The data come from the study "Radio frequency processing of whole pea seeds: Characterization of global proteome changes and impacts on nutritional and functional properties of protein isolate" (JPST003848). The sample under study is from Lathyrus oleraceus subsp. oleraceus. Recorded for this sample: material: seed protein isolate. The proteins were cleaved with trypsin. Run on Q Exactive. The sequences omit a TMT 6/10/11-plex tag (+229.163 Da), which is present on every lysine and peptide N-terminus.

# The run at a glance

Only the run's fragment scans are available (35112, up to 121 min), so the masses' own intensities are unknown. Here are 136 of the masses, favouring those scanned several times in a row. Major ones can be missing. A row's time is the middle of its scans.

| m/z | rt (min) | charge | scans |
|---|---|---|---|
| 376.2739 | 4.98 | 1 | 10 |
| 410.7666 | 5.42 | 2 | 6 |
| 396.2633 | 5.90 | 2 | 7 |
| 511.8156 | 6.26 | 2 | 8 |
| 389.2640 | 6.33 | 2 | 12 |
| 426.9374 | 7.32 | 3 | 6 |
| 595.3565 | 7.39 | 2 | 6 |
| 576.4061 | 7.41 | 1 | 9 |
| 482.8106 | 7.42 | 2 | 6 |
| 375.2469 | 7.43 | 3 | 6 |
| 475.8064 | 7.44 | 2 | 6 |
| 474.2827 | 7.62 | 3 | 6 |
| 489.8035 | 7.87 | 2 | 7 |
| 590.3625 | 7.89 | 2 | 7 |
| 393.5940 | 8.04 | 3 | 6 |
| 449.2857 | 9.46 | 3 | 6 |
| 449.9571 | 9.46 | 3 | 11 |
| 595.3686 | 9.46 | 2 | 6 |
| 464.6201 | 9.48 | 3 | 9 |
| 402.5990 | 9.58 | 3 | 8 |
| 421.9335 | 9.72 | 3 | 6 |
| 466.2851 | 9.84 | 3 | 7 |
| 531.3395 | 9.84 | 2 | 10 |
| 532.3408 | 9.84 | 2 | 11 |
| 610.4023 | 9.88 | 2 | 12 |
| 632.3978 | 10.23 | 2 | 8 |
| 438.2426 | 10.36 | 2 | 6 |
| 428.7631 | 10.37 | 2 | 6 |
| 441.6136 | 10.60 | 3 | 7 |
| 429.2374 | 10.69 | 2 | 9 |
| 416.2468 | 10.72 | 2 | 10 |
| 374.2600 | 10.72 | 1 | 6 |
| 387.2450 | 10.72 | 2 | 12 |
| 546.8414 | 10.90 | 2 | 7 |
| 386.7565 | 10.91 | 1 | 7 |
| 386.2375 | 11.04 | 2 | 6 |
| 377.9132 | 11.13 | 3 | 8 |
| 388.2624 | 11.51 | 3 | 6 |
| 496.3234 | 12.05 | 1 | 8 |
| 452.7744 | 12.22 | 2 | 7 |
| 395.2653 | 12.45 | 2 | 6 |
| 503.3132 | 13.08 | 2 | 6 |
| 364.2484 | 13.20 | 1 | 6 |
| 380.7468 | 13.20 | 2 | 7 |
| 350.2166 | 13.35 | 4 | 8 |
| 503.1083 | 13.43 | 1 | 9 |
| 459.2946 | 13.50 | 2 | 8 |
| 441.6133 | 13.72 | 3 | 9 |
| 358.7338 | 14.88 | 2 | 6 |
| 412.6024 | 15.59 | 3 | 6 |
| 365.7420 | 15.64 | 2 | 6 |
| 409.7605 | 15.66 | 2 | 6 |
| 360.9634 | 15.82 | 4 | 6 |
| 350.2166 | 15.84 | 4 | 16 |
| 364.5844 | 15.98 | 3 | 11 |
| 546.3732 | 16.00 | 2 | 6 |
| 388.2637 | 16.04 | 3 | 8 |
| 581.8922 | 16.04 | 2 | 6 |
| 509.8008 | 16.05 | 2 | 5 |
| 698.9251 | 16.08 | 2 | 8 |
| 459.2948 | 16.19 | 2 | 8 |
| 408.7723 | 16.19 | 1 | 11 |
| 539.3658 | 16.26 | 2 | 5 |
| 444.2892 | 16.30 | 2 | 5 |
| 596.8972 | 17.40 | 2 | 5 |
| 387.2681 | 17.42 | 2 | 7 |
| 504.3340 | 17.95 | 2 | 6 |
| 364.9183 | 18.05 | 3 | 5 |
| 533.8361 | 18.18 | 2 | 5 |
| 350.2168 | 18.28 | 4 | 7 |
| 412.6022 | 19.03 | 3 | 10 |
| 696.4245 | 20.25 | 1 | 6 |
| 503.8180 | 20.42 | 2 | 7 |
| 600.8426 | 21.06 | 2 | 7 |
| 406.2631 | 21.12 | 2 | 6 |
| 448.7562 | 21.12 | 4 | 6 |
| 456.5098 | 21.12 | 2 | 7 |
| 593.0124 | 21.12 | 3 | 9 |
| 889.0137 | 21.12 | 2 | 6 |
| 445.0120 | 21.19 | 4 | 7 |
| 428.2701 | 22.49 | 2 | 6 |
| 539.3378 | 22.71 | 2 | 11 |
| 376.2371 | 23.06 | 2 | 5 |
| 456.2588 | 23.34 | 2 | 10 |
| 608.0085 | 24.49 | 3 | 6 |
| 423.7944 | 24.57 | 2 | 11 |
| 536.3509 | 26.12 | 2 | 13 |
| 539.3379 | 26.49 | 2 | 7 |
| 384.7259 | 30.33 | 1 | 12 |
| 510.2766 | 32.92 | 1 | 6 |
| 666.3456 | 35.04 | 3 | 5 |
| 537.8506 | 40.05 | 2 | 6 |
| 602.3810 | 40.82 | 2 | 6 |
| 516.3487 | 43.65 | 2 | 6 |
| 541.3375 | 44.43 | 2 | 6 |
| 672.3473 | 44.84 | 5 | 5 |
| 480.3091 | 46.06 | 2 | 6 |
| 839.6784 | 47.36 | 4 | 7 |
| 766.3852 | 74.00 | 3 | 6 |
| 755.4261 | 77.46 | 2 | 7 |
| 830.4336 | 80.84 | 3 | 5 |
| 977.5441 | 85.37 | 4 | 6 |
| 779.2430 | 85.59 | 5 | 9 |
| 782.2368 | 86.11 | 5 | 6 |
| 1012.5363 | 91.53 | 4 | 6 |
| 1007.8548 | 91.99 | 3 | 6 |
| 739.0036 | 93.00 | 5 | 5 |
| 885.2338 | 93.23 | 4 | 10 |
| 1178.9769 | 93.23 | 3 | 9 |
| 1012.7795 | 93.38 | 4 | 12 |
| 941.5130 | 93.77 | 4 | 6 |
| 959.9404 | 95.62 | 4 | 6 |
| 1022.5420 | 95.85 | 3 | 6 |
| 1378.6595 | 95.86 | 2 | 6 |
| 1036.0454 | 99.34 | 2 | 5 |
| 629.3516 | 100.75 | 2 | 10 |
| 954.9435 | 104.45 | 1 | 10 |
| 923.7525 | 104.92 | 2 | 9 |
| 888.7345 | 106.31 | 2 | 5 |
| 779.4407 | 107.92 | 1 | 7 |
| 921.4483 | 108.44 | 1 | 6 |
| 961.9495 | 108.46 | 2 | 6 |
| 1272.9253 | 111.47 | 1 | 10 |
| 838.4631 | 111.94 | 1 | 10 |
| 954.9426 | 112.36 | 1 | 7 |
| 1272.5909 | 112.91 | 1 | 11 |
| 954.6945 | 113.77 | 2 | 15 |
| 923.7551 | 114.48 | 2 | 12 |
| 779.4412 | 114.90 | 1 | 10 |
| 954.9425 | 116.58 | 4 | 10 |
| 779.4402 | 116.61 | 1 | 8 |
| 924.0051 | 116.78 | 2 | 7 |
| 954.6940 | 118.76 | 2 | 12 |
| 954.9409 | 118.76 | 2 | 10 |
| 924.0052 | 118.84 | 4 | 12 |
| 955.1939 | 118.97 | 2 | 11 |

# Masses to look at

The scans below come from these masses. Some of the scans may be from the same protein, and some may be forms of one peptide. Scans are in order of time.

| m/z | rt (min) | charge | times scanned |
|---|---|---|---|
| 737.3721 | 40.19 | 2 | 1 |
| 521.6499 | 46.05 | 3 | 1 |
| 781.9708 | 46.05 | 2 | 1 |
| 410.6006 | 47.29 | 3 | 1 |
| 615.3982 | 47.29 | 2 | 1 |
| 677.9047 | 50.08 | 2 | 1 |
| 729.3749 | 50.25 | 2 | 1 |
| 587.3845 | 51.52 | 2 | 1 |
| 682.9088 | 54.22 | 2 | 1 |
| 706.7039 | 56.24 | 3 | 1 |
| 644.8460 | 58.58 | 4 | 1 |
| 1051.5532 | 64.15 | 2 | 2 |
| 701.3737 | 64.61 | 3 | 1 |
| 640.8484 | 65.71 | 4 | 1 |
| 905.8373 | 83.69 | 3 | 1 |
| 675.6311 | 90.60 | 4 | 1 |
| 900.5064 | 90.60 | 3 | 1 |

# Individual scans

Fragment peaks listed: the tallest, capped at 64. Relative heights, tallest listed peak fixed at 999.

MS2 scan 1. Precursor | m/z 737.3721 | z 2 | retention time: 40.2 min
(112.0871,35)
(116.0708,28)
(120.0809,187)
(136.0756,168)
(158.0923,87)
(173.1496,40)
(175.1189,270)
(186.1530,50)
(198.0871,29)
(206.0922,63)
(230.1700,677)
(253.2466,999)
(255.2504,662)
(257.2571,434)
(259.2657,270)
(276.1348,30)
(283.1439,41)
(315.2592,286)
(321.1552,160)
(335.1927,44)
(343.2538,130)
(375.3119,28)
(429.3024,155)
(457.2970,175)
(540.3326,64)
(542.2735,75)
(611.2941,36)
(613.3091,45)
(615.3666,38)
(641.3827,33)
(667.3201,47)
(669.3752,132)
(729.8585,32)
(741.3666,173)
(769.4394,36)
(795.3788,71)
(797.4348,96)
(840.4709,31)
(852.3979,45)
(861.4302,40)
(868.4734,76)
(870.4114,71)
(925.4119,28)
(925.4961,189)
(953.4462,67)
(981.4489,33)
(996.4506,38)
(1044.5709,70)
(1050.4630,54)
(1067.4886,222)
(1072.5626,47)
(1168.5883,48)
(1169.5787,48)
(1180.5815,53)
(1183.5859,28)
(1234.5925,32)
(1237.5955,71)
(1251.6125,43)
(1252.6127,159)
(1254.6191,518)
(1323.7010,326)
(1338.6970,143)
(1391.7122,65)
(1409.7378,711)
Peptide candidates:
1) INM(+15.99)EQAGFYR | confident, 99%
Interpreted peaks:
(112.0871,35) imm. R-NH3
(116.0708,28) ?
(120.0809,187) imm. F
(136.0756,168) imm. Y
(158.0923,87) y1-NH3
(173.1496,40) ?
(175.1189,270) y1
(186.1530,50) ?
(198.0871,29) ?
(206.0922,63) ?
(230.1700,677) tag ion
(253.2466,999) ?
(255.2504,662) ?
(257.2571,434) ?
(259.2657,270) ?
(276.1348,30) AGF internal
(283.1439,41) ?
(315.2592,286) a1
(321.1552,160) y2-NH3
(335.1927,44) ?
(343.2538,130) b1
(375.3119,28) ?
(429.3024,155) a2
(457.2970,175) b2
(540.3326,64) b3-CH4SO
(542.2735,75) y4
(611.2941,36) ?
(613.3091,45) y5
(615.3666,38) ?
(641.3827,33) ?
(667.3201,47) ?
(669.3752,132) b4-CH4SO
(729.8585,32) ?
(741.3666,173) y6
(769.4394,36) ?
(795.3788,71) ?
(797.4348,96) b5-CH4SO
(840.4709,31) ?
(852.3979,45) y7-H2O
(861.4302,40) b5
(868.4734,76) b6-CH4SO
(870.4114,71) y7
(925.4119,28) ?
(925.4961,189) b7-CH4SO
(953.4462,67) y8-CH4SO
(981.4489,33) ?
(996.4506,38) ?
(1044.5709,70) ?
(1050.4630,54) ?
(1067.4886,222) y9-CH4SO
(1072.5626,47) b8-CH4SO
(1168.5883,48) ?
(1169.5787,48) ?
(1180.5815,53) ?
(1183.5859,28) ?
(1234.5925,32) ?
(1237.5955,71) ?
(1251.6125,43) ?
(1252.6127,159) ?
(1254.6191,518) ?
(1323.7010,326) ?
(1338.6970,143) ?
(1391.7122,65) ?
(1409.7378,711) ?

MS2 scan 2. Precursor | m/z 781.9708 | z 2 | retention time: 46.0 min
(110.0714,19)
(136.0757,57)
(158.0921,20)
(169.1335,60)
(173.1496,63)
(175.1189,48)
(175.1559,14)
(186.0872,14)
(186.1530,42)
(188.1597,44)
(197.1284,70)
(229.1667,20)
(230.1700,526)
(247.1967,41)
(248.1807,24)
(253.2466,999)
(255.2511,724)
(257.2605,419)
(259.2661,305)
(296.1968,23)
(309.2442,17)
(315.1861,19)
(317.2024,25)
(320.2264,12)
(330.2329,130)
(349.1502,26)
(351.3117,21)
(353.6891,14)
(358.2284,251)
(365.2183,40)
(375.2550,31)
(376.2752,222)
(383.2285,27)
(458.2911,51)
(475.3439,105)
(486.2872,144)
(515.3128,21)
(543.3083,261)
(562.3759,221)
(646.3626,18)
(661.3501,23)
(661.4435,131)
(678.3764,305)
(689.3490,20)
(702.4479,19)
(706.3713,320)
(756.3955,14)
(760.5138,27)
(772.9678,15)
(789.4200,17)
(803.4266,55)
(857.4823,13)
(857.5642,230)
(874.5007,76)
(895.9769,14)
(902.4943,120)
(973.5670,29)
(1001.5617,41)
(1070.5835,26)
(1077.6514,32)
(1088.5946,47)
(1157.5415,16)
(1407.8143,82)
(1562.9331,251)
Peptide candidates:
1) QQGYPVVSVK | confident, 99%
Interpreted peaks:
(110.0714,19) ?
(136.0757,57) imm. Y
(158.0921,20) ?
(169.1335,60) ?
(173.1496,63) ?
(175.1189,48) ?
(175.1559,14) ?
(186.0872,14) ?
(186.1530,42) ?
(188.1597,44) ?
(197.1284,70) ?
(229.1667,20) ?
(230.1700,526) tag ion
(247.1967,41) ?
(248.1807,24) ?
(253.2466,999) ?
(255.2511,724) ?
(257.2605,419) ?
(259.2661,305) ?
(296.1968,23) PVV internal
(309.2442,17) ?
(315.1861,19) ?
(317.2024,25) ?
(320.2264,12) ?
(330.2329,130) a1
(349.1502,26) QGY internal
(351.3117,21) ?
(353.6891,14) ?
(358.2284,251) b1
(365.2183,40) ?
(375.2550,31) ?
(376.2752,222) y1
(383.2285,27) PVVS internal
(458.2911,51) a2
(475.3439,105) y2
(486.2872,144) b2
(515.3128,21) a3
(543.3083,261) b3
(562.3759,221) y3
(646.3626,18) ?
(661.3501,23) ?
(661.4435,131) y4
(678.3764,305) a4
(689.3490,20) b4-NH3
(702.4479,19) ?
(706.3713,320) b4
(756.3955,14) ?
(760.5138,27) y5
(772.9678,15) p-H2O^2+
(789.4200,17) ?
(803.4266,55) b5
(857.4823,13) ?
(857.5642,230) y6
(874.5007,76) a6
(895.9769,14) ?
(902.4943,120) b6
(973.5670,29) a7
(1001.5617,41) b7
(1070.5835,26) b8-H2O
(1077.6514,32) y8
(1088.5946,47) b8
(1157.5415,16) ?
(1407.8143,82) ?
(1562.9331,251) p

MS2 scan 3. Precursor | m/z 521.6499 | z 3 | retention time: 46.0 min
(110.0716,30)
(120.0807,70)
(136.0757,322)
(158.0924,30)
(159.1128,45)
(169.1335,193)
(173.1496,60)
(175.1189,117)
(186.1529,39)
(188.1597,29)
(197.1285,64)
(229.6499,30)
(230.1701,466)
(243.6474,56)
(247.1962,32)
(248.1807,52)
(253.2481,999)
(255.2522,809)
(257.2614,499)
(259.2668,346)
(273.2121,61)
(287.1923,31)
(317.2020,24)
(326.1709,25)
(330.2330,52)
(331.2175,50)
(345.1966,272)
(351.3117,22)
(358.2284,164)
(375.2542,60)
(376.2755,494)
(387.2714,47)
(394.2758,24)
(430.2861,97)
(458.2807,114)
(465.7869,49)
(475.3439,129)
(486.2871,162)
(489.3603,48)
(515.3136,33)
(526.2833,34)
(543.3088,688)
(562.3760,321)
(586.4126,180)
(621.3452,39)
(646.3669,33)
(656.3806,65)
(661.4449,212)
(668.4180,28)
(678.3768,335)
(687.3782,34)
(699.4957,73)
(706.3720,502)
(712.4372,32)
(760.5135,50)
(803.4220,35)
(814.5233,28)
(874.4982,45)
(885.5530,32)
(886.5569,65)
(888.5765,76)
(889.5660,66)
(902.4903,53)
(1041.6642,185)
Same neutral mass as scan 2, in a different charge state and at about the same time. The peaks in common include scan 2's b4, b5, b6, y1, y2, y3, y4 and y5.
Peptide candidates:
1) QQGYPVVSVK | confident, 99%
Interpreted peaks:
(110.0716,30) ?
(120.0807,70) ?
(136.0757,322) imm. Y
(158.0924,30) ?
(159.1128,45) ?
(169.1335,193) ?
(173.1496,60) ?
(175.1189,117) ?
(186.1529,39) ?
(188.1597,29) ?
(197.1285,64) ?
(229.6499,30) ?
(230.1701,466) tag ion
(243.6474,56) ?
(247.1962,32) ?
(248.1807,52) ?
(253.2481,999) ?
(255.2522,809) ?
(257.2614,499) ?
(259.2668,346) ?
(273.2121,61) ?
(287.1923,31) ?
(317.2020,24) ?
(326.1709,25) ?
(330.2330,52) a1
(331.2175,50) ?
(345.1966,272) ?
(351.3117,22) ?
(358.2284,164) b1
(375.2542,60) ?
(376.2755,494) y1
(387.2714,47) ?
(394.2758,24) ?
(430.2861,97) ?
(458.2807,114) ?
(465.7869,49) ?
(475.3439,129) y2
(486.2871,162) b2
(489.3603,48) ?
(515.3136,33) a3
(526.2833,34) b3-NH3
(543.3088,688) b3
(562.3760,321) y3
(586.4126,180) ?
(621.3452,39) ?
(646.3669,33) ?
(656.3806,65) ?
(661.4449,212) y4
(668.4180,28) ?
(678.3768,335) a4
(687.3782,34) ?
(699.4957,73) ?
(706.3720,502) b4
(712.4372,32) ?
(760.5135,50) y5
(803.4220,35) b5
(814.5233,28) ?
(874.4982,45) a6
(885.5530,32) ?
(886.5569,65) ?
(888.5765,76) ?
(889.5660,66) ?
(902.4903,53) b6
(1041.6642,185) ?

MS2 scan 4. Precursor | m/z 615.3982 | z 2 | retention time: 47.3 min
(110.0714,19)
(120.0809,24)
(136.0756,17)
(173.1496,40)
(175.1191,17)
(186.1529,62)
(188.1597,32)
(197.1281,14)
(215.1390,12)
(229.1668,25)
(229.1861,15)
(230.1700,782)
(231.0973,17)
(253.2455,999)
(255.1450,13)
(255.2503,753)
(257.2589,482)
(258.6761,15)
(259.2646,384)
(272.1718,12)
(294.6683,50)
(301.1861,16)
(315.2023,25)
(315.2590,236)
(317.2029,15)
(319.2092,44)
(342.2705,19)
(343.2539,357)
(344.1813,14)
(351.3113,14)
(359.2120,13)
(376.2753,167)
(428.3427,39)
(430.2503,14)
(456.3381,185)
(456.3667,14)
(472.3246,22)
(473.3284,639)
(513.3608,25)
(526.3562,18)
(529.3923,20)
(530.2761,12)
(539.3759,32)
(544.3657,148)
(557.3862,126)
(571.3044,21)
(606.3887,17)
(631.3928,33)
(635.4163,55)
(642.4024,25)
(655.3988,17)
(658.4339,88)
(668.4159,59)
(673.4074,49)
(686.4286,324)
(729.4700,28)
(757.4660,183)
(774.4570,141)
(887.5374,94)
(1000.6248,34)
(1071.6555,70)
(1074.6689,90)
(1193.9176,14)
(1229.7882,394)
Peptide candidates:
1) LLTEAPK | confident, 99%
Interpreted peaks:
(110.0714,19) ?
(120.0809,24) ?
(136.0756,17) ?
(173.1496,40) ?
(175.1191,17) ?
(186.1529,62) ?
(188.1597,32) ?
(197.1281,14) ?
(215.1390,12) ?
(229.1668,25) ?
(229.1861,15) ?
(230.1700,782) tag ion
(231.0973,17) ?
(253.2455,999) ?
(255.1450,13) ?
(255.2503,753) ?
(257.2589,482) ?
(258.6761,15) ?
(259.2646,384) ?
(272.1718,12) ?
(294.6683,50) ?
(301.1861,16) ?
(315.2023,25) ?
(315.2590,236) a1
(317.2029,15) ?
(319.2092,44) ?
(342.2705,19) ?
(343.2539,357) b1
(344.1813,14) LTE internal
(351.3113,14) ?
(359.2120,13) ?
(376.2753,167) y1
(428.3427,39) a2
(430.2503,14) ?
(456.3381,185) b2
(456.3667,14) ?
(472.3246,22) ?
(473.3284,639) y2
(513.3608,25) ?
(526.3562,18) y3-H2O
(529.3923,20) a3
(530.2761,12) ?
(539.3759,32) b3-H2O
(544.3657,148) y3
(557.3862,126) b3
(571.3044,21) ?
(606.3887,17) p-H2O^2+
(631.3928,33) ?
(635.4163,55) ?
(642.4024,25) ?
(655.3988,17) y4-H2O
(658.4339,88) a4
(668.4159,59) b4-H2O
(673.4074,49) y4
(686.4286,324) b4
(729.4700,28) a5
(757.4660,183) b5
(774.4570,141) y5
(887.5374,94) y6
(1000.6248,34) ?
(1071.6555,70) ?
(1074.6689,90) ?
(1193.9176,14) ?
(1229.7882,394) p

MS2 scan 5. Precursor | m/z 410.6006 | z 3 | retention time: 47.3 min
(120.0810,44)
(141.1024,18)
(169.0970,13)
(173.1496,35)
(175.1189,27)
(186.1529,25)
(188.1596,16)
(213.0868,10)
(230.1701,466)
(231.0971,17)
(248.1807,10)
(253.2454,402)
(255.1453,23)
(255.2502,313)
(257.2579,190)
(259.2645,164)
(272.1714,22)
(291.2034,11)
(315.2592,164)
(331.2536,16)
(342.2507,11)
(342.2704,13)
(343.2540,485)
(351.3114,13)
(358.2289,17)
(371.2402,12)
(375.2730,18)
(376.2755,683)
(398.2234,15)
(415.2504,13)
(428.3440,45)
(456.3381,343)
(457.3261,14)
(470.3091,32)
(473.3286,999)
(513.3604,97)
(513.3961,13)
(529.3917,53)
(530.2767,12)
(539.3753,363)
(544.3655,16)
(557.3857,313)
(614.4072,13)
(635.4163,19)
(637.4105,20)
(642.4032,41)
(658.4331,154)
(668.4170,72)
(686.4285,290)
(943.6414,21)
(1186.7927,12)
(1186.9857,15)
The same neutral mass as scan 4, at another charge and at about the same time. Shared peaks include scan 4's b1, b2, b3, b4, y1, y2 and y3.
Peptide candidates:
1) LLTEAPK | confident, 99%
Interpreted peaks:
(120.0810,44) ?
(141.1024,18) AP-CO internal
(169.0970,13) AP internal
(173.1496,35) ?
(175.1189,27) ?
(186.1529,25) ?
(188.1596,16) ?
(213.0868,10) TE-H2O internal
(230.1701,466) tag ion
(231.0971,17) TE internal
(248.1807,10) ?
(253.2454,402) ?
(255.1453,23) ?
(255.2502,313) ?
(257.2579,190) ?
(259.2645,164) ?
(272.1714,22) ?
(291.2034,11) ?
(315.2592,164) a1
(331.2536,16) ?
(342.2507,11) ?
(342.2704,13) ?
(343.2540,485) b1
(351.3114,13) ?
(358.2289,17) ?
(371.2402,12) ?
(375.2730,18) ?
(376.2755,683) y1
(398.2234,15) ?
(415.2504,13) ?
(428.3440,45) a2
(456.3381,343) b2
(457.3261,14) ?
(470.3091,32) ?
(473.3286,999) y2
(513.3604,97) ?
(513.3961,13) ?
(529.3917,53) a3
(530.2767,12) ?
(539.3753,363) b3-H2O
(544.3655,16) y3
(557.3857,313) b3
(614.4072,13) ?
(635.4163,19) ?
(637.4105,20) ?
(642.4032,41) ?
(658.4331,154) a4
(668.4170,72) b4-H2O
(686.4285,290) b4
(943.6414,21) ?
(1186.7927,12) ?
(1186.9857,15) ?

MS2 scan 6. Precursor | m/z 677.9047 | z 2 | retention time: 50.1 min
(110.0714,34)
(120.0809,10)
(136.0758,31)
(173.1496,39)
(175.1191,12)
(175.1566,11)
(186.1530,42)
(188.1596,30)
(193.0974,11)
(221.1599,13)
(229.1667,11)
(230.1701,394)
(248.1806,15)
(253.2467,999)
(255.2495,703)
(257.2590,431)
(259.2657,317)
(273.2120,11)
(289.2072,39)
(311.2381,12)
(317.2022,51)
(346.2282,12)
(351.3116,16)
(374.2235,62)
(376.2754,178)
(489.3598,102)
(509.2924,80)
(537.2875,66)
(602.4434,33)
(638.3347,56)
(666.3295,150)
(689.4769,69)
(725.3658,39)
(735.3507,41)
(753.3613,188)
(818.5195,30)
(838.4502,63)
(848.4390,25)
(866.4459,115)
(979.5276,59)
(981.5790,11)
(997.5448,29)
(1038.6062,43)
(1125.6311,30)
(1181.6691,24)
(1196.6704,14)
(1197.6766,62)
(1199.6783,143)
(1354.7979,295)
Peptide candidates:
1) SGYESLLK | confident, 99%
Interpreted peaks:
(110.0714,34) ?
(120.0809,10) ?
(136.0758,31) imm. Y
(173.1496,39) ?
(175.1191,12) ?
(175.1566,11) ?
(186.1530,42) ?
(188.1596,30) ?
(193.0974,11) ?
(221.1599,13) ?
(229.1667,11) ?
(230.1701,394) tag ion
(248.1806,15) ?
(253.2467,999) ?
(255.2495,703) ?
(257.2590,431) ?
(259.2657,317) ?
(273.2120,11) ?
(289.2072,39) a1
(311.2381,12) ?
(317.2022,51) b1
(346.2282,12) a2
(351.3116,16) ?
(374.2235,62) b2
(376.2754,178) y1
(489.3598,102) y2
(509.2924,80) a3
(537.2875,66) b3
(602.4434,33) y3
(638.3347,56) a4
(666.3295,150) b4
(689.4769,69) y4
(725.3658,39) a5
(735.3507,41) b5-H2O
(753.3613,188) b5
(818.5195,30) y5
(838.4502,63) a6
(848.4390,25) b6-H2O
(866.4459,115) b6
(979.5276,59) b7
(981.5790,11) y6
(997.5448,29) ?
(1038.6062,43) y7
(1125.6311,30) ?
(1181.6691,24) ?
(1196.6704,14) ?
(1197.6766,62) ?
(1199.6783,143) ?
(1354.7979,295) p

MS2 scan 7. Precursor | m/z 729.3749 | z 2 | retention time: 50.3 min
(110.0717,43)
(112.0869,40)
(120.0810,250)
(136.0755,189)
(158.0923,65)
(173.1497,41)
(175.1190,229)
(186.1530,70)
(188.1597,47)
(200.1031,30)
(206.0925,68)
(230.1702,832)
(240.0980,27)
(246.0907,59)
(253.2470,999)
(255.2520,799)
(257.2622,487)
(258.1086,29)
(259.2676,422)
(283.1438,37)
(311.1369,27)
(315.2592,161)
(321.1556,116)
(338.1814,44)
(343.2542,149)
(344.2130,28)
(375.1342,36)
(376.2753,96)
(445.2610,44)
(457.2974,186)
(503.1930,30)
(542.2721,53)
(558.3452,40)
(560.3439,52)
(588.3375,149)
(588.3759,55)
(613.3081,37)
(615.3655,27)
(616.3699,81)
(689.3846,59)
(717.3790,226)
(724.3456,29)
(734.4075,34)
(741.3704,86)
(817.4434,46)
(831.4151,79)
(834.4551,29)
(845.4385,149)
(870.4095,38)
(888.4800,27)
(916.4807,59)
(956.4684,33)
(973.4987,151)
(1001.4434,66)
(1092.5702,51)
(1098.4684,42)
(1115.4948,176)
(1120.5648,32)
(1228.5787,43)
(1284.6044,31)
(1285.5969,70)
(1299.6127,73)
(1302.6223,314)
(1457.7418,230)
Relative to scan 1, the neutral mass is about 15.99 Da lighter. Recurring here: that scan's b1, b2, y1, y4, y5, y6 and y7. Moved by the same mass: scan 1's b5 to 845.4385.
Peptide candidates:
1) INMEQAGFYR | confident, 99%
Interpreted peaks:
(110.0717,43) ?
(112.0869,40) imm. R-NH3
(120.0810,250) imm. F
(136.0755,189) imm. Y
(158.0923,65) y1-NH3
(173.1497,41) ?
(175.1190,229) y1
(186.1530,70) ?
(188.1597,47) ?
(200.1031,30) ?
(206.0925,68) ?
(230.1702,832) tag ion
(240.0980,27) ?
(246.0907,59) ?
(253.2470,999) ?
(255.2520,799) ?
(257.2622,487) ?
(258.1086,29) ?
(259.2676,422) ?
(283.1438,37) ?
(311.1369,27) ?
(315.2592,161) a1
(321.1556,116) y2-NH3
(338.1814,44) y2
(343.2542,149) b1
(344.2130,28) ?
(375.1342,36) NME internal
(376.2753,96) ?
(445.2610,44) ?
(457.2974,186) b2
(503.1930,30) NMEQ internal
(542.2721,53) y4
(558.3452,40) ?
(560.3439,52) a3
(588.3375,149) b3
(588.3759,55) ?
(613.3081,37) y5
(615.3655,27) ?
(616.3699,81) ?
(689.3846,59) a4
(717.3790,226) b4
(724.3456,29) y6-NH3
(734.4075,34) ?
(741.3704,86) y6
(817.4434,46) a5
(831.4151,79) ?
(834.4551,29) ?
(845.4385,149) b5
(870.4095,38) y7
(888.4800,27) a6
(916.4807,59) b6
(956.4684,33) b7-NH3
(973.4987,151) b7
(1001.4434,66) y8
(1092.5702,51) a8
(1098.4684,42) y9-NH3
(1115.4948,176) y9
(1120.5648,32) b8
(1228.5787,43) ?
(1284.6044,31) ?
(1285.5969,70) ?
(1299.6127,73) ?
(1302.6223,314) ?
(1457.7418,230) p

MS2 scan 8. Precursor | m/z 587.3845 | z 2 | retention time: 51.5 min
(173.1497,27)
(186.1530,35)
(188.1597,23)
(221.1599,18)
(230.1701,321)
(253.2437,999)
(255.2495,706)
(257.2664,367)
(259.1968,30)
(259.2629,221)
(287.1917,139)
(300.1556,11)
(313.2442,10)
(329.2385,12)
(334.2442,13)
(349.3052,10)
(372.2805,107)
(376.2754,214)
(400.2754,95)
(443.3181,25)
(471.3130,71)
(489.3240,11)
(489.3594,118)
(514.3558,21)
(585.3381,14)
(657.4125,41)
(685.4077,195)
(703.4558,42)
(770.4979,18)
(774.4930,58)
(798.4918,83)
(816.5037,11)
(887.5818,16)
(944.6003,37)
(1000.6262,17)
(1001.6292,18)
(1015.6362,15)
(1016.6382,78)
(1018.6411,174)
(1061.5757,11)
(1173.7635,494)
Peptide candidates:
1) GLADVIK | likely, 65%
Interpreted peaks:
(173.1497,27) ?
(186.1530,35) ?
(188.1597,23) ?
(221.1599,18) ?
(230.1701,321) tag ion
(253.2437,999) ?
(255.2495,706) ?
(257.2664,367) ?
(259.1968,30) a1
(259.2629,221) ?
(287.1917,139) b1
(300.1556,11) LAD internal
(313.2442,10) ?
(329.2385,12) ?
(334.2442,13) ?
(349.3052,10) ?
(372.2805,107) a2
(376.2754,214) y1
(400.2754,95) b2
(443.3181,25) a3
(471.3130,71) b3
(489.3240,11) ?
(489.3594,118) y2
(514.3558,21) ?
(585.3381,14) ?
(657.4125,41) a5
(685.4077,195) b5
(703.4558,42) y4
(770.4979,18) a6
(774.4930,58) y5
(798.4918,83) b6
(816.5037,11) ?
(887.5818,16) y6
(944.6003,37) ?
(1000.6262,17) ?
(1001.6292,18) ?
(1015.6362,15) ?
(1016.6382,78) ?
(1018.6411,174) ?
(1061.5757,11) ?
(1173.7635,494) p

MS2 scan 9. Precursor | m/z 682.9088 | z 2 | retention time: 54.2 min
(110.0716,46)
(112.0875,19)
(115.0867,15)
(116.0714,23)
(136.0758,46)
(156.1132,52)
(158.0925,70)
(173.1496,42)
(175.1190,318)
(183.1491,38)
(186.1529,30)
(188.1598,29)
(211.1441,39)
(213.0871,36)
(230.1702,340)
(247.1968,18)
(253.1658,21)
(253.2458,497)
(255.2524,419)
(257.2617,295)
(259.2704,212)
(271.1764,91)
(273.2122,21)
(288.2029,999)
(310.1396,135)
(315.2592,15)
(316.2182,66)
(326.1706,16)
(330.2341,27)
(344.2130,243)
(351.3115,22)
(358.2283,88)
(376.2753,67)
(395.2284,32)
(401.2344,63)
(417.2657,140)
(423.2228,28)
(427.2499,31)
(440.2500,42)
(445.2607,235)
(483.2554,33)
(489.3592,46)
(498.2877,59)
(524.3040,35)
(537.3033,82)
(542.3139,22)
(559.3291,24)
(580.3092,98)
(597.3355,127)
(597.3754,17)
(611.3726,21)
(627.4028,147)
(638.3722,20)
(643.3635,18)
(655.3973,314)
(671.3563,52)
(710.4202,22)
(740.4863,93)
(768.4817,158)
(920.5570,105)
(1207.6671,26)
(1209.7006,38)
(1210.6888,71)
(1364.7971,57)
Peptide candidates:
1) NTPLLPPDIR | confident, 99%
Interpreted peaks:
(110.0716,46) ?
(112.0875,19) imm. R-NH3
(115.0867,15) ?
(116.0714,23) ?
(136.0758,46) ?
(156.1132,52) ?
(158.0925,70) y1-NH3
(173.1496,42) ?
(175.1190,318) y1
(183.1491,38) PL-CO internal
(186.1529,30) ?
(188.1598,29) ?
(211.1441,39) PL internal
(213.0871,36) PD internal
(230.1702,340) tag ion
(247.1968,18) ?
(253.1658,21) ?
(253.2458,497) ?
(255.2524,419) ?
(257.2617,295) ?
(259.2704,212) ?
(271.1764,91) y2-NH3
(273.2122,21) ?
(288.2029,999) y2
(310.1396,135) PPD internal
(315.2592,15) ?
(316.2182,66) a1
(326.1706,16) PDI internal
(330.2341,27) ?
(344.2130,243) b1
(351.3115,22) ?
(358.2283,88) ?
(376.2753,67) ?
(395.2284,32) ?
(401.2344,63) ?
(417.2657,140) a2
(423.2228,28) LPPD internal
(427.2499,31) b2-H2O
(440.2500,42) ?
(445.2607,235) b2
(483.2554,33) y4-NH3
(489.3592,46) ?
(498.2877,59) ?
(524.3040,35) b3-H2O
(537.3033,82) ?
(542.3139,22) b3
(559.3291,24) ?
(580.3092,98) y5-NH3
(597.3355,127) y5
(597.3754,17) ?
(611.3726,21) ?
(627.4028,147) a4
(638.3722,20) b4-NH3
(643.3635,18) ?
(655.3973,314) b4
(671.3563,52) ?
(710.4202,22) y6
(740.4863,93) a5
(768.4817,158) b5
(920.5570,105) y8
(1207.6671,26) ?
(1209.7006,38) ?
(1210.6888,71) ?
(1364.7971,57) ?

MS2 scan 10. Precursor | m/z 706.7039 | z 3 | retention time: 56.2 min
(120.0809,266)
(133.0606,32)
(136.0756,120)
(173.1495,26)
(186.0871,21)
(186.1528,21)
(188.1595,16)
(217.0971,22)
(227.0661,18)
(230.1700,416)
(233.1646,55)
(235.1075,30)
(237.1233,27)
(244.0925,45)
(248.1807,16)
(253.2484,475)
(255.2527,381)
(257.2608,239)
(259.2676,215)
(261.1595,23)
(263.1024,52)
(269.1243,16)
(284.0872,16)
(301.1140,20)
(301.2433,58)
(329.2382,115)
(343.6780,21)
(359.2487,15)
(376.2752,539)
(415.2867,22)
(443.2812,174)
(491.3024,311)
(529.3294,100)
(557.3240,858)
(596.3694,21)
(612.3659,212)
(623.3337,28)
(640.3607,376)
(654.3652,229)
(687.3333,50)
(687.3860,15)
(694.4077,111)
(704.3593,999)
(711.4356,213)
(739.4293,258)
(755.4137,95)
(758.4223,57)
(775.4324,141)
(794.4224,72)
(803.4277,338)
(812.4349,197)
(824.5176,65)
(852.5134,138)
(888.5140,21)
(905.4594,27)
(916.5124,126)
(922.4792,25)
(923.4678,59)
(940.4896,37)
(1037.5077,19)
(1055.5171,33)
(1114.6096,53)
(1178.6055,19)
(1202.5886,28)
Peptide candidates:
1) VNNM(+15.99)VLFDQGTYDK | confident, 99%
Interpreted peaks:
(120.0809,266) imm. F
(133.0606,32) ?
(136.0756,120) imm. Y
(173.1495,26) ?
(186.0871,21) QG internal
(186.1528,21) ?
(188.1595,16) ?
(217.0971,22) ?
(227.0661,18) ?
(230.1700,416) tag ion
(233.1646,55) LF-CO internal
(235.1075,30) FD-CO internal
(237.1233,27) ?
(244.0925,45) DQ internal
(248.1807,16) ?
(253.2484,475) ?
(255.2527,381) ?
(257.2608,239) ?
(259.2676,215) ?
(261.1595,23) LF internal
(263.1024,52) FD internal
(269.1243,16) ?
(284.0872,16) ?
(301.1140,20) DQG internal
(301.2433,58) a1
(329.2382,115) b1
(343.6780,21) ?
(359.2487,15) y1-NH3
(376.2752,539) y1
(415.2867,22) a2
(443.2812,174) b2
(491.3024,311) y2
(529.3294,100) a3
(557.3240,858) b3
(596.3694,21) ?
(612.3659,212) ?
(623.3337,28) ?
(640.3607,376) b4-CH4SO
(654.3652,229) y3
(687.3333,50) b4-NH3
(687.3860,15) ?
(694.4077,111) ?
(704.3593,999) b4
(711.4356,213) ?
(739.4293,258) b5-CH4SO
(755.4137,95) y4
(758.4223,57) ?
(775.4324,141) a5
(794.4224,72) y5-H2O
(803.4277,338) b5
(812.4349,197) y5
(824.5176,65) ?
(852.5134,138) b6-CH4SO
(888.5140,21) a6
(905.4594,27) ?
(916.5124,126) b6
(922.4792,25) y6-H2O
(923.4678,59) y6-NH3
(940.4896,37) y6
(1037.5077,19) y7-H2O
(1055.5171,33) y7
(1114.6096,53) b8-CH4SO
(1178.6055,19) b8
(1202.5886,28) y8

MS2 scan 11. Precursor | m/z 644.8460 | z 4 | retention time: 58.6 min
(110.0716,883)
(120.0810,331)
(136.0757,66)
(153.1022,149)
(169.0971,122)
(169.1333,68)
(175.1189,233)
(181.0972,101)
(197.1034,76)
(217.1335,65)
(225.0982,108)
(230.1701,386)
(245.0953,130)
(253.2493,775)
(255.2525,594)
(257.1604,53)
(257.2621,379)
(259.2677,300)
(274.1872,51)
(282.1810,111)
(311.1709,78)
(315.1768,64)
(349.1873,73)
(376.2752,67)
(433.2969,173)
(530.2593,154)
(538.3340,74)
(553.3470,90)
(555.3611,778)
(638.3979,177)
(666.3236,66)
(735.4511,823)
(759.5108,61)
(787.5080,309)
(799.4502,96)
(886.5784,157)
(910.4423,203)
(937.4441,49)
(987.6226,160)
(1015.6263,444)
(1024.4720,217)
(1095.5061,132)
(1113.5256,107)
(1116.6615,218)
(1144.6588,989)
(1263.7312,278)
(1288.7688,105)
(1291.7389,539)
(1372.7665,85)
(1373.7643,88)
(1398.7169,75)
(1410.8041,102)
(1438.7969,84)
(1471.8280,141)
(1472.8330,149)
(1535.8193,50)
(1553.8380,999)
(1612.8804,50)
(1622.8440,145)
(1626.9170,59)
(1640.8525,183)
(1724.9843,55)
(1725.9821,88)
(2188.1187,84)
Peptide candidates:
1) AKEVEEFFDSHPM(+15.99)PAIVR | confident, 99%
Interpreted peaks:
(110.0716,883) imm. H
(120.0810,331) imm. F
(136.0757,66) ?
(153.1022,149) ?
(169.0971,122) PA internal
(169.1333,68) ?
(175.1189,233) y1
(181.0972,101) ?
(197.1034,76) SH-CO internal
(217.1335,65) ?
(225.0982,108) SH internal
(230.1701,386) tag ion
(245.0953,130) PM(+15.99) internal
(253.2493,775) ?
(255.2525,594) ?
(257.1604,53) y2-NH3
(257.2621,379) ?
(259.2677,300) ?
(274.1872,51) y2
(282.1810,111) PAI internal
(311.1709,78) ?
(315.1768,64) ?
(349.1873,73) ?
(376.2752,67) ?
(433.2969,173) ?
(530.2593,154) ?
(538.3340,74) y5-NH3
(553.3470,90) ?
(555.3611,778) y5
(638.3979,177) y6-CH4SO
(666.3236,66) ?
(735.4511,823) y7-CH4SO
(759.5108,61) a3
(787.5080,309) b3
(799.4502,96) y7
(886.5784,157) b4
(910.4423,203) ?
(937.4441,49) ?
(987.6226,160) a5
(1015.6263,444) b5
(1024.4720,217) ?
(1095.5061,132) ?
(1113.5256,107) ?
(1116.6615,218) a6
(1144.6588,989) b6
(1263.7312,278) a7
(1288.7688,105) ?
(1291.7389,539) b7
(1372.7665,85) ?
(1373.7643,88) ?
(1398.7169,75) ?
(1410.8041,102) a8
(1438.7969,84) b8
(1471.8280,141) ?
(1472.8330,149) ?
(1535.8193,50) b9-H2O
(1553.8380,999) b9
(1612.8804,50) ?
(1622.8440,145) b10-H2O
(1626.9170,59) ?
(1640.8525,183) b10
(1724.9843,55) ?
(1725.9821,88) ?
(2188.1187,84) ?

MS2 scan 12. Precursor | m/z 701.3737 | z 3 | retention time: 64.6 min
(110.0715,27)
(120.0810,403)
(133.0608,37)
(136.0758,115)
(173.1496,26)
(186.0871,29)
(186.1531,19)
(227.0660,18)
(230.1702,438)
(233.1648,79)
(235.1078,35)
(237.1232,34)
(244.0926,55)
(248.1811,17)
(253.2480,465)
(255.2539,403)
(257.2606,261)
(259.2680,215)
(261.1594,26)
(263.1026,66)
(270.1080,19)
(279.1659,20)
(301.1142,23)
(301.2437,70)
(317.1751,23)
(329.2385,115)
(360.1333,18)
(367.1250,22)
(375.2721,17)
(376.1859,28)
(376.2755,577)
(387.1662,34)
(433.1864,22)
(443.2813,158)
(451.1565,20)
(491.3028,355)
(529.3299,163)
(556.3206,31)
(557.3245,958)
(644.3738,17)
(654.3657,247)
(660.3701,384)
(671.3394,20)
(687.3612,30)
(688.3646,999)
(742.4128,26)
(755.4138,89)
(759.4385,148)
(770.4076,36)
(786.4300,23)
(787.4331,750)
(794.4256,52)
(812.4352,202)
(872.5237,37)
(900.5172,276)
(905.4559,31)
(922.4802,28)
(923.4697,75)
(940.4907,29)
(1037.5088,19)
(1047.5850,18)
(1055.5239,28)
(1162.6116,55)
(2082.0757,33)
Against scan 10, the neutral mass is about 15.99 Da lighter. Shared peaks include that scan's b3, y1, y2, y3, y4, y5, y6 and y7. Shifted by that mass: scan 10's b4 to 688.3646, b5 to 787.4331, b6 to 900.5172, b8 to 1162.6116.
Peptide candidates:
1) VNNMVLFDQGTYDK | confident, 99%
Interpreted peaks:
(110.0715,27) ?
(120.0810,403) imm. F
(133.0608,37) ?
(136.0758,115) imm. Y
(173.1496,26) ?
(186.0871,29) QG internal
(186.1531,19) ?
(227.0660,18) ?
(230.1702,438) tag ion
(233.1648,79) LF-CO internal
(235.1078,35) FD-CO internal
(237.1232,34) ?
(244.0926,55) DQ internal
(248.1811,17) ?
(253.2480,465) ?
(255.2539,403) ?
(257.2606,261) ?
(259.2680,215) ?
(261.1594,26) LF internal
(263.1026,66) FD internal
(270.1080,19) ?
(279.1659,20) ?
(301.1142,23) DQG internal
(301.2437,70) a1
(317.1751,23) ?
(329.2385,115) b1
(360.1333,18) NNM internal
(367.1250,22) ?
(375.2721,17) ?
(376.1859,28) LFD internal
(376.2755,577) y1
(387.1662,34) ?
(433.1864,22) ?
(443.2813,158) b2
(451.1565,20) ?
(491.3028,355) y2
(529.3299,163) a3
(556.3206,31) ?
(557.3245,958) b3
(644.3738,17) ?
(654.3657,247) y3
(660.3701,384) a4
(671.3394,20) b4-NH3
(687.3612,30) ?
(688.3646,999) b4
(742.4128,26) ?
(755.4138,89) y4
(759.4385,148) a5
(770.4076,36) b5-NH3
(786.4300,23) ?
(787.4331,750) b5
(794.4256,52) y5-H2O
(812.4352,202) y5
(872.5237,37) a6
(900.5172,276) b6
(905.4559,31) ?
(922.4802,28) y6-H2O
(923.4697,75) y6-NH3
(940.4907,29) y6
(1037.5088,19) y7-H2O
(1047.5850,18) b7
(1055.5239,28) y7
(1162.6116,55) b8
(2082.0757,33) ?

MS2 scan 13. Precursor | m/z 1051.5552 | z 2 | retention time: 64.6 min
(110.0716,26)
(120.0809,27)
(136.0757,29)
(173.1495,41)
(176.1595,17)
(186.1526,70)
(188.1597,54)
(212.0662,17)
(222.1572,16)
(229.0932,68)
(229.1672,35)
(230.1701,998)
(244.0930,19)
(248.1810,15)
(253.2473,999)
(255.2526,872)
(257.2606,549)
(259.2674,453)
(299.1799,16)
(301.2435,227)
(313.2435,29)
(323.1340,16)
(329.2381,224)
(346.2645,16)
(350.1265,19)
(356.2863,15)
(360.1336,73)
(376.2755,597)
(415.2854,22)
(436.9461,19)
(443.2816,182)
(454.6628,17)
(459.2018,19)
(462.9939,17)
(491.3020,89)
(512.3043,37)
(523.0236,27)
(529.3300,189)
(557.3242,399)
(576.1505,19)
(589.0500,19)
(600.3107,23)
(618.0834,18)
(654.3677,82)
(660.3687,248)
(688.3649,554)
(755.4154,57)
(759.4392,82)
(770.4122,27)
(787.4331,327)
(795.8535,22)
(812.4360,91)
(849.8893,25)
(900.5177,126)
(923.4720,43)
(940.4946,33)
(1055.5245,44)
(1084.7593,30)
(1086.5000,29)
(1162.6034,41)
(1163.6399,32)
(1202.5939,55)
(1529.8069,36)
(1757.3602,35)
The same neutral mass as scan 12, at another charge and at about the same time. The peaks in common include scan 12's b8, y1, y2, y3, y4, y5, y6 and y7.
Peptide candidates:
1) VNNMVLFDQGTYDK | confident, 99%
Interpreted peaks:
(110.0716,26) ?
(120.0809,27) imm. F
(136.0757,29) imm. Y
(173.1495,41) ?
(176.1595,17) ?
(186.1526,70) ?
(188.1597,54) ?
(212.0662,17) ?
(222.1572,16) ?
(229.0932,68) NN internal
(229.1672,35) ?
(230.1701,998) tag ion
(244.0930,19) DQ internal
(248.1810,15) ?
(253.2473,999) ?
(255.2526,872) ?
(257.2606,549) ?
(259.2674,453) ?
(299.1799,16) ?
(301.2435,227) a1
(313.2435,29) ?
(323.1340,16) ?
(329.2381,224) b1
(346.2645,16) ?
(350.1265,19) ?
(356.2863,15) ?
(360.1336,73) NNM internal
(376.2755,597) y1
(415.2854,22) a2
(436.9461,19) ?
(443.2816,182) b2
(454.6628,17) ?
(459.2018,19) NNMV internal
(462.9939,17) ?
(491.3020,89) y2
(512.3043,37) ?
(523.0236,27) ?
(529.3300,189) a3
(557.3242,399) b3
(576.1505,19) ?
(589.0500,19) ?
(600.3107,23) ?
(618.0834,18) ?
(654.3677,82) y3
(660.3687,248) a4
(688.3649,554) b4
(755.4154,57) y4
(759.4392,82) a5
(770.4122,27) b5-NH3
(787.4331,327) b5
(795.8535,22) ?
(812.4360,91) y5
(849.8893,25) ?
(900.5177,126) b6
(923.4720,43) y6-NH3
(940.4946,33) y6
(1055.5245,44) y7
(1084.7593,30) ?
(1086.5000,29) ?
(1162.6034,41) b8
(1163.6399,32) ?
(1202.5939,55) y8
(1529.8069,36) ?
(1757.3602,35) ?

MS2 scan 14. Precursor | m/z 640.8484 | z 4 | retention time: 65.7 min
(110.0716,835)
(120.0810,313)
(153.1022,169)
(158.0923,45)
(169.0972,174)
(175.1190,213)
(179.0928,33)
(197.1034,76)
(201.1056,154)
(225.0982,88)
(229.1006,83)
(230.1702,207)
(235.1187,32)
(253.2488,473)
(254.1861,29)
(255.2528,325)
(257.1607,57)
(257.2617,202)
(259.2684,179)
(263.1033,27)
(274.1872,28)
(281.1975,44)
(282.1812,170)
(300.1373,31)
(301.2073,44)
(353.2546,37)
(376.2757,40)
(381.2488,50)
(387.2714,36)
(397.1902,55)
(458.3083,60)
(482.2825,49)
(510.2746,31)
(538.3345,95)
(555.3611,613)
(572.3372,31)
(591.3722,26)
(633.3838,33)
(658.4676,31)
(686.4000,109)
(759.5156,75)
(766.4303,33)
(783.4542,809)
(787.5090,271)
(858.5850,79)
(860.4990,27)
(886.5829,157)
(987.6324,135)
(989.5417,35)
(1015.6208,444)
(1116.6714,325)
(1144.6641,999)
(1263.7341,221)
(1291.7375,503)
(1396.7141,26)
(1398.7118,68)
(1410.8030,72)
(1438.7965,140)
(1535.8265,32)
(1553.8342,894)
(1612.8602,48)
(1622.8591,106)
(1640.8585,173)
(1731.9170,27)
Relative to scan 11, this peptide measures about 15.99 Da lighter. Recurring here: that scan's b6, b7, b8, b9, b10, y1, y2 and y5. Shifted by that mass: scan 11's y7 to 783.4542.
Peptide candidates:
1) AKEVEEFFDSHPMPAIVR | confident, 99%
Interpreted peaks:
(110.0716,835) imm. H
(120.0810,313) imm. F
(153.1022,169) ?
(158.0923,45) y1-NH3
(169.0972,174) PA internal
(175.1190,213) y1
(179.0928,33) ?
(197.1034,76) SH-CO internal
(201.1056,154) PM-CO internal
(225.0982,88) SH internal
(229.1006,83) PM internal
(230.1702,207) tag ion
(235.1187,32) HP internal
(253.2488,473) ?
(254.1861,29) ?
(255.2528,325) ?
(257.1607,57) y2-NH3
(257.2617,202) ?
(259.2684,179) ?
(263.1033,27) FD internal
(274.1872,28) y2
(281.1975,44) ?
(282.1812,170) PAI internal
(300.1373,31) MPA internal
(301.2073,44) b1
(353.2546,37) ?
(376.2757,40) ?
(381.2488,50) PAIV internal
(387.2714,36) y3
(397.1902,55) PMPA internal
(458.3083,60) y4
(482.2825,49) ?
(510.2746,31) PMPAI internal
(538.3345,95) y5-NH3
(555.3611,613) y5
(572.3372,31) ?
(591.3722,26) ?
(633.3838,33) ?
(658.4676,31) b2
(686.4000,109) y6
(759.5156,75) a3
(766.4303,33) y7-NH3
(783.4542,809) y7
(787.5090,271) b3
(858.5850,79) a4
(860.4990,27) ?
(886.5829,157) b4
(987.6324,135) ?
(989.5417,35) y9-H2O
(1015.6208,444) b5
(1116.6714,325) a6
(1144.6641,999) b6
(1263.7341,221) a7
(1291.7375,503) b7
(1396.7141,26) ?
(1398.7118,68) y12-H2O
(1410.8030,72) a8
(1438.7965,140) b8
(1535.8265,32) b9-H2O
(1553.8342,894) b9
(1612.8602,48) a10
(1622.8591,106) b10-H2O
(1640.8585,173) b10
(1731.9170,27) ?

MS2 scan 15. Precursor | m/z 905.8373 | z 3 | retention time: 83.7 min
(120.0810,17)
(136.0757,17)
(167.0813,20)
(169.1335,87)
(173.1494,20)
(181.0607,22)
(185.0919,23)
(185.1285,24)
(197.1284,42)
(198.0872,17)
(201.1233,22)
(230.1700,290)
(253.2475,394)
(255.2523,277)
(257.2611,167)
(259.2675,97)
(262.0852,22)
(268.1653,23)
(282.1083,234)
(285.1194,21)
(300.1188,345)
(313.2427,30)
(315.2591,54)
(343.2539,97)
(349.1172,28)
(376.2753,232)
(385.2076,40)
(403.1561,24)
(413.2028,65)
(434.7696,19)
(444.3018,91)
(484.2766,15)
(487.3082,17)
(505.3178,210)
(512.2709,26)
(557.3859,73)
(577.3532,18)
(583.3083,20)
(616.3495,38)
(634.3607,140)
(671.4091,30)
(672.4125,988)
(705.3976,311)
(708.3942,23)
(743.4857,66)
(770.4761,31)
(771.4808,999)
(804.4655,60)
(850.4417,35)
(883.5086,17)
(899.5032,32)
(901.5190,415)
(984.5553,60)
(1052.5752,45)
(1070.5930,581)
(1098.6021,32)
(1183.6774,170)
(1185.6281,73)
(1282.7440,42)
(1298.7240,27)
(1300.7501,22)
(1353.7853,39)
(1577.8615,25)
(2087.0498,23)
Peptide candidates:
1) ITLDVPSDLVALSNM(+15.99)PVAEEK | confident, 99%
Interpreted peaks:
(120.0810,17) ?
(136.0757,17) ?
(167.0813,20) PS-H2O internal
(169.1335,87) VP-CO internal
(173.1494,20) ?
(181.0607,22) ?
(185.0919,23) PS internal
(185.1285,24) AL internal
(197.1284,42) VP internal
(198.0872,17) ?
(201.1233,22) LS internal
(230.1700,290) tag ion
(253.2475,394) ?
(255.2523,277) ?
(257.2611,167) ?
(259.2675,97) ?
(262.0852,22) NM(+15.99) internal
(268.1653,23) PVA internal
(282.1083,234) PSD-H2O internal
(285.1194,21) ?
(300.1188,345) PSD internal
(313.2427,30) ?
(315.2591,54) a1
(343.2539,97) b1
(349.1172,28) SNM(+15.99) internal
(376.2753,232) y1
(385.2076,40) ?
(403.1561,24) ?
(413.2028,65) PSDL internal
(434.7696,19) ?
(444.3018,91) b2
(484.2766,15) ?
(487.3082,17) y2-H2O
(505.3178,210) y2
(512.2709,26) PSDLV internal
(557.3859,73) b3
(577.3532,18) ?
(583.3083,20) PSDLVA internal
(616.3495,38) y3-H2O
(634.3607,140) y3
(671.4091,30) ?
(672.4125,988) b4
(705.3976,311) y4
(708.3942,23) ?
(743.4857,66) a5
(770.4761,31) ?
(771.4808,999) b5
(804.4655,60) y5
(850.4417,35) ?
(883.5086,17) y6-H2O
(899.5032,32) ?
(901.5190,415) y6
(984.5553,60) y7-CH4SO
(1052.5752,45) b8-H2O
(1070.5930,581) b8
(1098.6021,32) y8-CH4SO
(1183.6774,170) b9
(1185.6281,73) y9-CH4SO
(1282.7440,42) b10
(1298.7240,27) ?
(1300.7501,22) ?
(1353.7853,39) b11
(1577.8615,25) ?
(2087.0498,23) ?

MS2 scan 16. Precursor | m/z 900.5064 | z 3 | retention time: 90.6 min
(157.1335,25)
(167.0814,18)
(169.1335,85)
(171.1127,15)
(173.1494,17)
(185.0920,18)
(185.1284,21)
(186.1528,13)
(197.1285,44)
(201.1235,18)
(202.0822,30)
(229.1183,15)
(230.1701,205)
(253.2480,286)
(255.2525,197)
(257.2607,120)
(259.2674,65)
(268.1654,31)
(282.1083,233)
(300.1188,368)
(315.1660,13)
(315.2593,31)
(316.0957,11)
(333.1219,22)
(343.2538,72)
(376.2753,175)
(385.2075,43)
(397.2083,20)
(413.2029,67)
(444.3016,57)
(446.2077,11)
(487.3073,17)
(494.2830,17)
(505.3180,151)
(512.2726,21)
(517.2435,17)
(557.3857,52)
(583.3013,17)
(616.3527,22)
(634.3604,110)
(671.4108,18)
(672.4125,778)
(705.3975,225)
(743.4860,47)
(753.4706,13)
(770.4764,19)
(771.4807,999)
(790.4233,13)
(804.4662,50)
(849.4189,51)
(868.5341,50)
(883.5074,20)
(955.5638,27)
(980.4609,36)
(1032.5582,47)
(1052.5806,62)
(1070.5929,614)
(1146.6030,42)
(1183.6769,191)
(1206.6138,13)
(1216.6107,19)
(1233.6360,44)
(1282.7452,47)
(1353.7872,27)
Relative to scan 15, the neutral mass is about 15.99 Da lighter. Shared peaks include that scan's b9, b10, b11, y1, y2, y3, y4 and y5.
Peptide candidates:
1) ITLDVPSDLVALSNMPVAEEK | confident, 99%
Interpreted peaks:
(157.1335,25) AL-CO internal
(167.0814,18) PS-H2O internal
(169.1335,85) VP-CO internal
(171.1127,15) VA internal
(173.1494,17) ?
(185.0920,18) PS internal
(185.1284,21) AL internal
(186.1528,13) ?
(197.1285,44) VP internal
(201.1235,18) LS internal
(202.0822,30) SN internal
(229.1183,15) LD internal
(230.1701,205) tag ion
(253.2480,286) ?
(255.2525,197) ?
(257.2607,120) ?
(259.2674,65) ?
(268.1654,31) PVA internal
(282.1083,233) PSD-H2O internal
(300.1188,368) PSD internal
(315.1660,13) LSN internal
(315.2593,31) a1
(316.0957,11) ?
(333.1219,22) SNM internal
(343.2538,72) b1
(376.2753,175) y1
(385.2075,43) ?
(397.2083,20) PVAE internal
(413.2029,67) PSDL internal
(444.3016,57) b2
(446.2077,11) LSNM internal
(487.3073,17) y2-H2O
(494.2830,17) ?
(505.3180,151) y2
(512.2726,21) PSDLV internal
(517.2435,17) ?
(557.3857,52) b3
(583.3013,17) ?
(616.3527,22) y3-H2O
(634.3604,110) y3
(671.4108,18) ?
(672.4125,778) b4
(705.3975,225) y4
(743.4860,47) a5
(753.4706,13) b5-H2O
(770.4764,19) ?
(771.4807,999) b5
(790.4233,13) ?
(804.4662,50) y5
(849.4189,51) ?
(868.5341,50) b6
(883.5074,20) y6-H2O
(955.5638,27) b7
(980.4609,36) ?
(1032.5582,47) y7
(1052.5806,62) b8-H2O
(1070.5929,614) b8
(1146.6030,42) y8
(1183.6769,191) b9
(1206.6138,13) ?
(1216.6107,19) y9-NH3
(1233.6360,44) y9
(1282.7452,47) b10
(1353.7872,27) b11

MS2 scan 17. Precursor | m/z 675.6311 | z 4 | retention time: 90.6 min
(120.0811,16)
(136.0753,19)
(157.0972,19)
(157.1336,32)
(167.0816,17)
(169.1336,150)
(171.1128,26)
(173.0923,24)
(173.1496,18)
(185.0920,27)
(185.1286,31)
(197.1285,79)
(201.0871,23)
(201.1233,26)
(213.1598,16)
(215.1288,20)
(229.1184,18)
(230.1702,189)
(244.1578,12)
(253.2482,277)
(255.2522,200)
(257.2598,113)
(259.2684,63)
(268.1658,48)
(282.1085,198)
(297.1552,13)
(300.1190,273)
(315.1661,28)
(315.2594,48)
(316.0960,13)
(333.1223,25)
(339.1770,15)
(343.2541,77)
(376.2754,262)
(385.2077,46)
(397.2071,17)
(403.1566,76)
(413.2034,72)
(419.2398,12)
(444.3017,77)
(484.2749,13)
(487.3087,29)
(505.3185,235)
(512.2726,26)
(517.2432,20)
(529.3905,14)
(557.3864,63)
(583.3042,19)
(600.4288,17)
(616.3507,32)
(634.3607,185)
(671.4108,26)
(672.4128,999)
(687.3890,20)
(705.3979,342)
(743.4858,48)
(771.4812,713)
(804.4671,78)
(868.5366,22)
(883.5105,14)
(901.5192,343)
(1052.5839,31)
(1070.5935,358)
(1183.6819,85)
The same neutral mass as scan 16, in a different charge state and at about the same time. Shared peaks include that scan's b6, b8, b9, y1, y2, y3, y4 and y5.
Peptide candidates:
1) ITLDVPSDLVALSNMPVAEEK | confident, 99%
Interpreted peaks:
(120.0811,16) ?
(136.0753,19) ?
(157.0972,19) PS-CO internal
(157.1336,32) AL-CO internal
(167.0816,17) PS-H2O internal
(169.1336,150) VP-CO internal
(171.1128,26) VA internal
(173.0923,24) AE-CO internal
(173.1496,18) ?
(185.0920,27) PS internal
(185.1286,31) AL internal
(197.1285,79) VP internal
(201.0871,23) AE internal
(201.1233,26) LS internal
(213.1598,16) LV internal
(215.1288,20) ?
(229.1184,18) LD internal
(230.1702,189) tag ion
(244.1578,12) y2-H2O^2+
(253.2482,277) ?
(255.2522,200) ?
(257.2598,113) ?
(259.2684,63) ?
(268.1658,48) PVA internal
(282.1085,198) PSD-H2O internal
(297.1552,13) LSN-H2O internal
(300.1190,273) PSD internal
(315.1661,28) LSN internal
(315.2594,48) a1
(316.0960,13) ?
(333.1223,25) SNM internal
(339.1770,15) ?
(343.2541,77) b1
(376.2754,262) y1
(385.2077,46) ?
(397.2071,17) PVAE internal
(403.1566,76) ?
(413.2034,72) PSDL internal
(419.2398,12) ?
(444.3017,77) b2
(484.2749,13) ?
(487.3087,29) y2-H2O
(505.3185,235) y2
(512.2726,26) PSDLV internal
(517.2432,20) ?
(529.3905,14) a3
(557.3864,63) b3
(583.3042,19) PSDLVA internal
(600.4288,17) ?
(616.3507,32) y3-H2O
(634.3607,185) y3
(671.4108,26) ?
(672.4128,999) b4
(687.3890,20) y4-H2O
(705.3979,342) y4
(743.4858,48) a5
(771.4812,713) b5
(804.4671,78) y5
(868.5366,22) b6
(883.5105,14) y6-H2O
(901.5192,343) y6
(1052.5839,31) b8-H2O
(1070.5935,358) b8
(1183.6819,85) b9

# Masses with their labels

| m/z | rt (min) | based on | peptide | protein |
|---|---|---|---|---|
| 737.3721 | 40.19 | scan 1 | INM(+15.99)EQAGFYR | Aminopeptidase (A0A9D4WJM1) |
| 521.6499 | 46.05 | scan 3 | QQGYPVVSVK | Aminopeptidase (A0A9D4WJM1) |
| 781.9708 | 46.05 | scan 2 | QQGYPVVSVK | Aminopeptidase (A0A9D4WJM1) |
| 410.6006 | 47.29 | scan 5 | LLTEAPK | Ribosomal protein S25B (A0A9D5AM80) |
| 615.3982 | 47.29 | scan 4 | LLTEAPK | Ribosomal protein S25B (A0A9D5AM80) |
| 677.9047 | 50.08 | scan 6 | SGYESLLK | Aminopeptidase (A0A9D4WJM1) |
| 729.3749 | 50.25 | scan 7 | INMEQAGFYR | Aminopeptidase (A0A9D4WJM1) |
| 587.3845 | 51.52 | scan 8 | GLADVIK (uncertain) | Aminopeptidase (A0A9D4WJM1), if the peptide is right |
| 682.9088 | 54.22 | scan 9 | NTPLLPPDIR | Aminopeptidase (A0A9D4WJM1) |
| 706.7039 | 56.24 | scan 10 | VNNM(+15.99)VLFDQGTYDK | Ribosomal protein S25B (A0A9D5AM80) |
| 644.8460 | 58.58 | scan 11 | AKEVEEFFDSHPM(+15.99)PAIVR | Aminopeptidase (A0A9D4WJM1) |
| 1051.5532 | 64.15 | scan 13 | VNNMVLFDQGTYDK | Ribosomal protein S25B (A0A9D5AM80) |
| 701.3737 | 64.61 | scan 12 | VNNMVLFDQGTYDK | Ribosomal protein S25B (A0A9D5AM80) |
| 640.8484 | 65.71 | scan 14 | AKEVEEFFDSHPMPAIVR | Aminopeptidase (A0A9D4WJM1) |
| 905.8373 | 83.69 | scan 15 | ITLDVPSDLVALSNM(+15.99)PVAEEK | Aminopeptidase (A0A9D4WJM1) |
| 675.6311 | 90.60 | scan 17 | ITLDVPSDLVALSNMPVAEEK | Aminopeptidase (A0A9D4WJM1) |
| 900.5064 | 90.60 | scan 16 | ITLDVPSDLVALSNMPVAEEK | Aminopeptidase (A0A9D4WJM1) |

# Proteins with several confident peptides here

- Scans 1, 2, 3, 6, 7, 9, 11, 14, 15, 16 and 17: 6 peptides of Aminopeptidase (KIW84_051242, A0A9D4WJM1). These scans cover residues 212-232, 506-515, 585-594, 743-752, 769-776 and 872-889 of its 926 residues. Scan 8 may belong here too.
- Scans 4, 5, 10, 12 and 13: 2 peptides of Ribosomal protein S25B (KIW84_057220, A0A9D5AM80). These scans cover residues 270-290 of its 341 residues.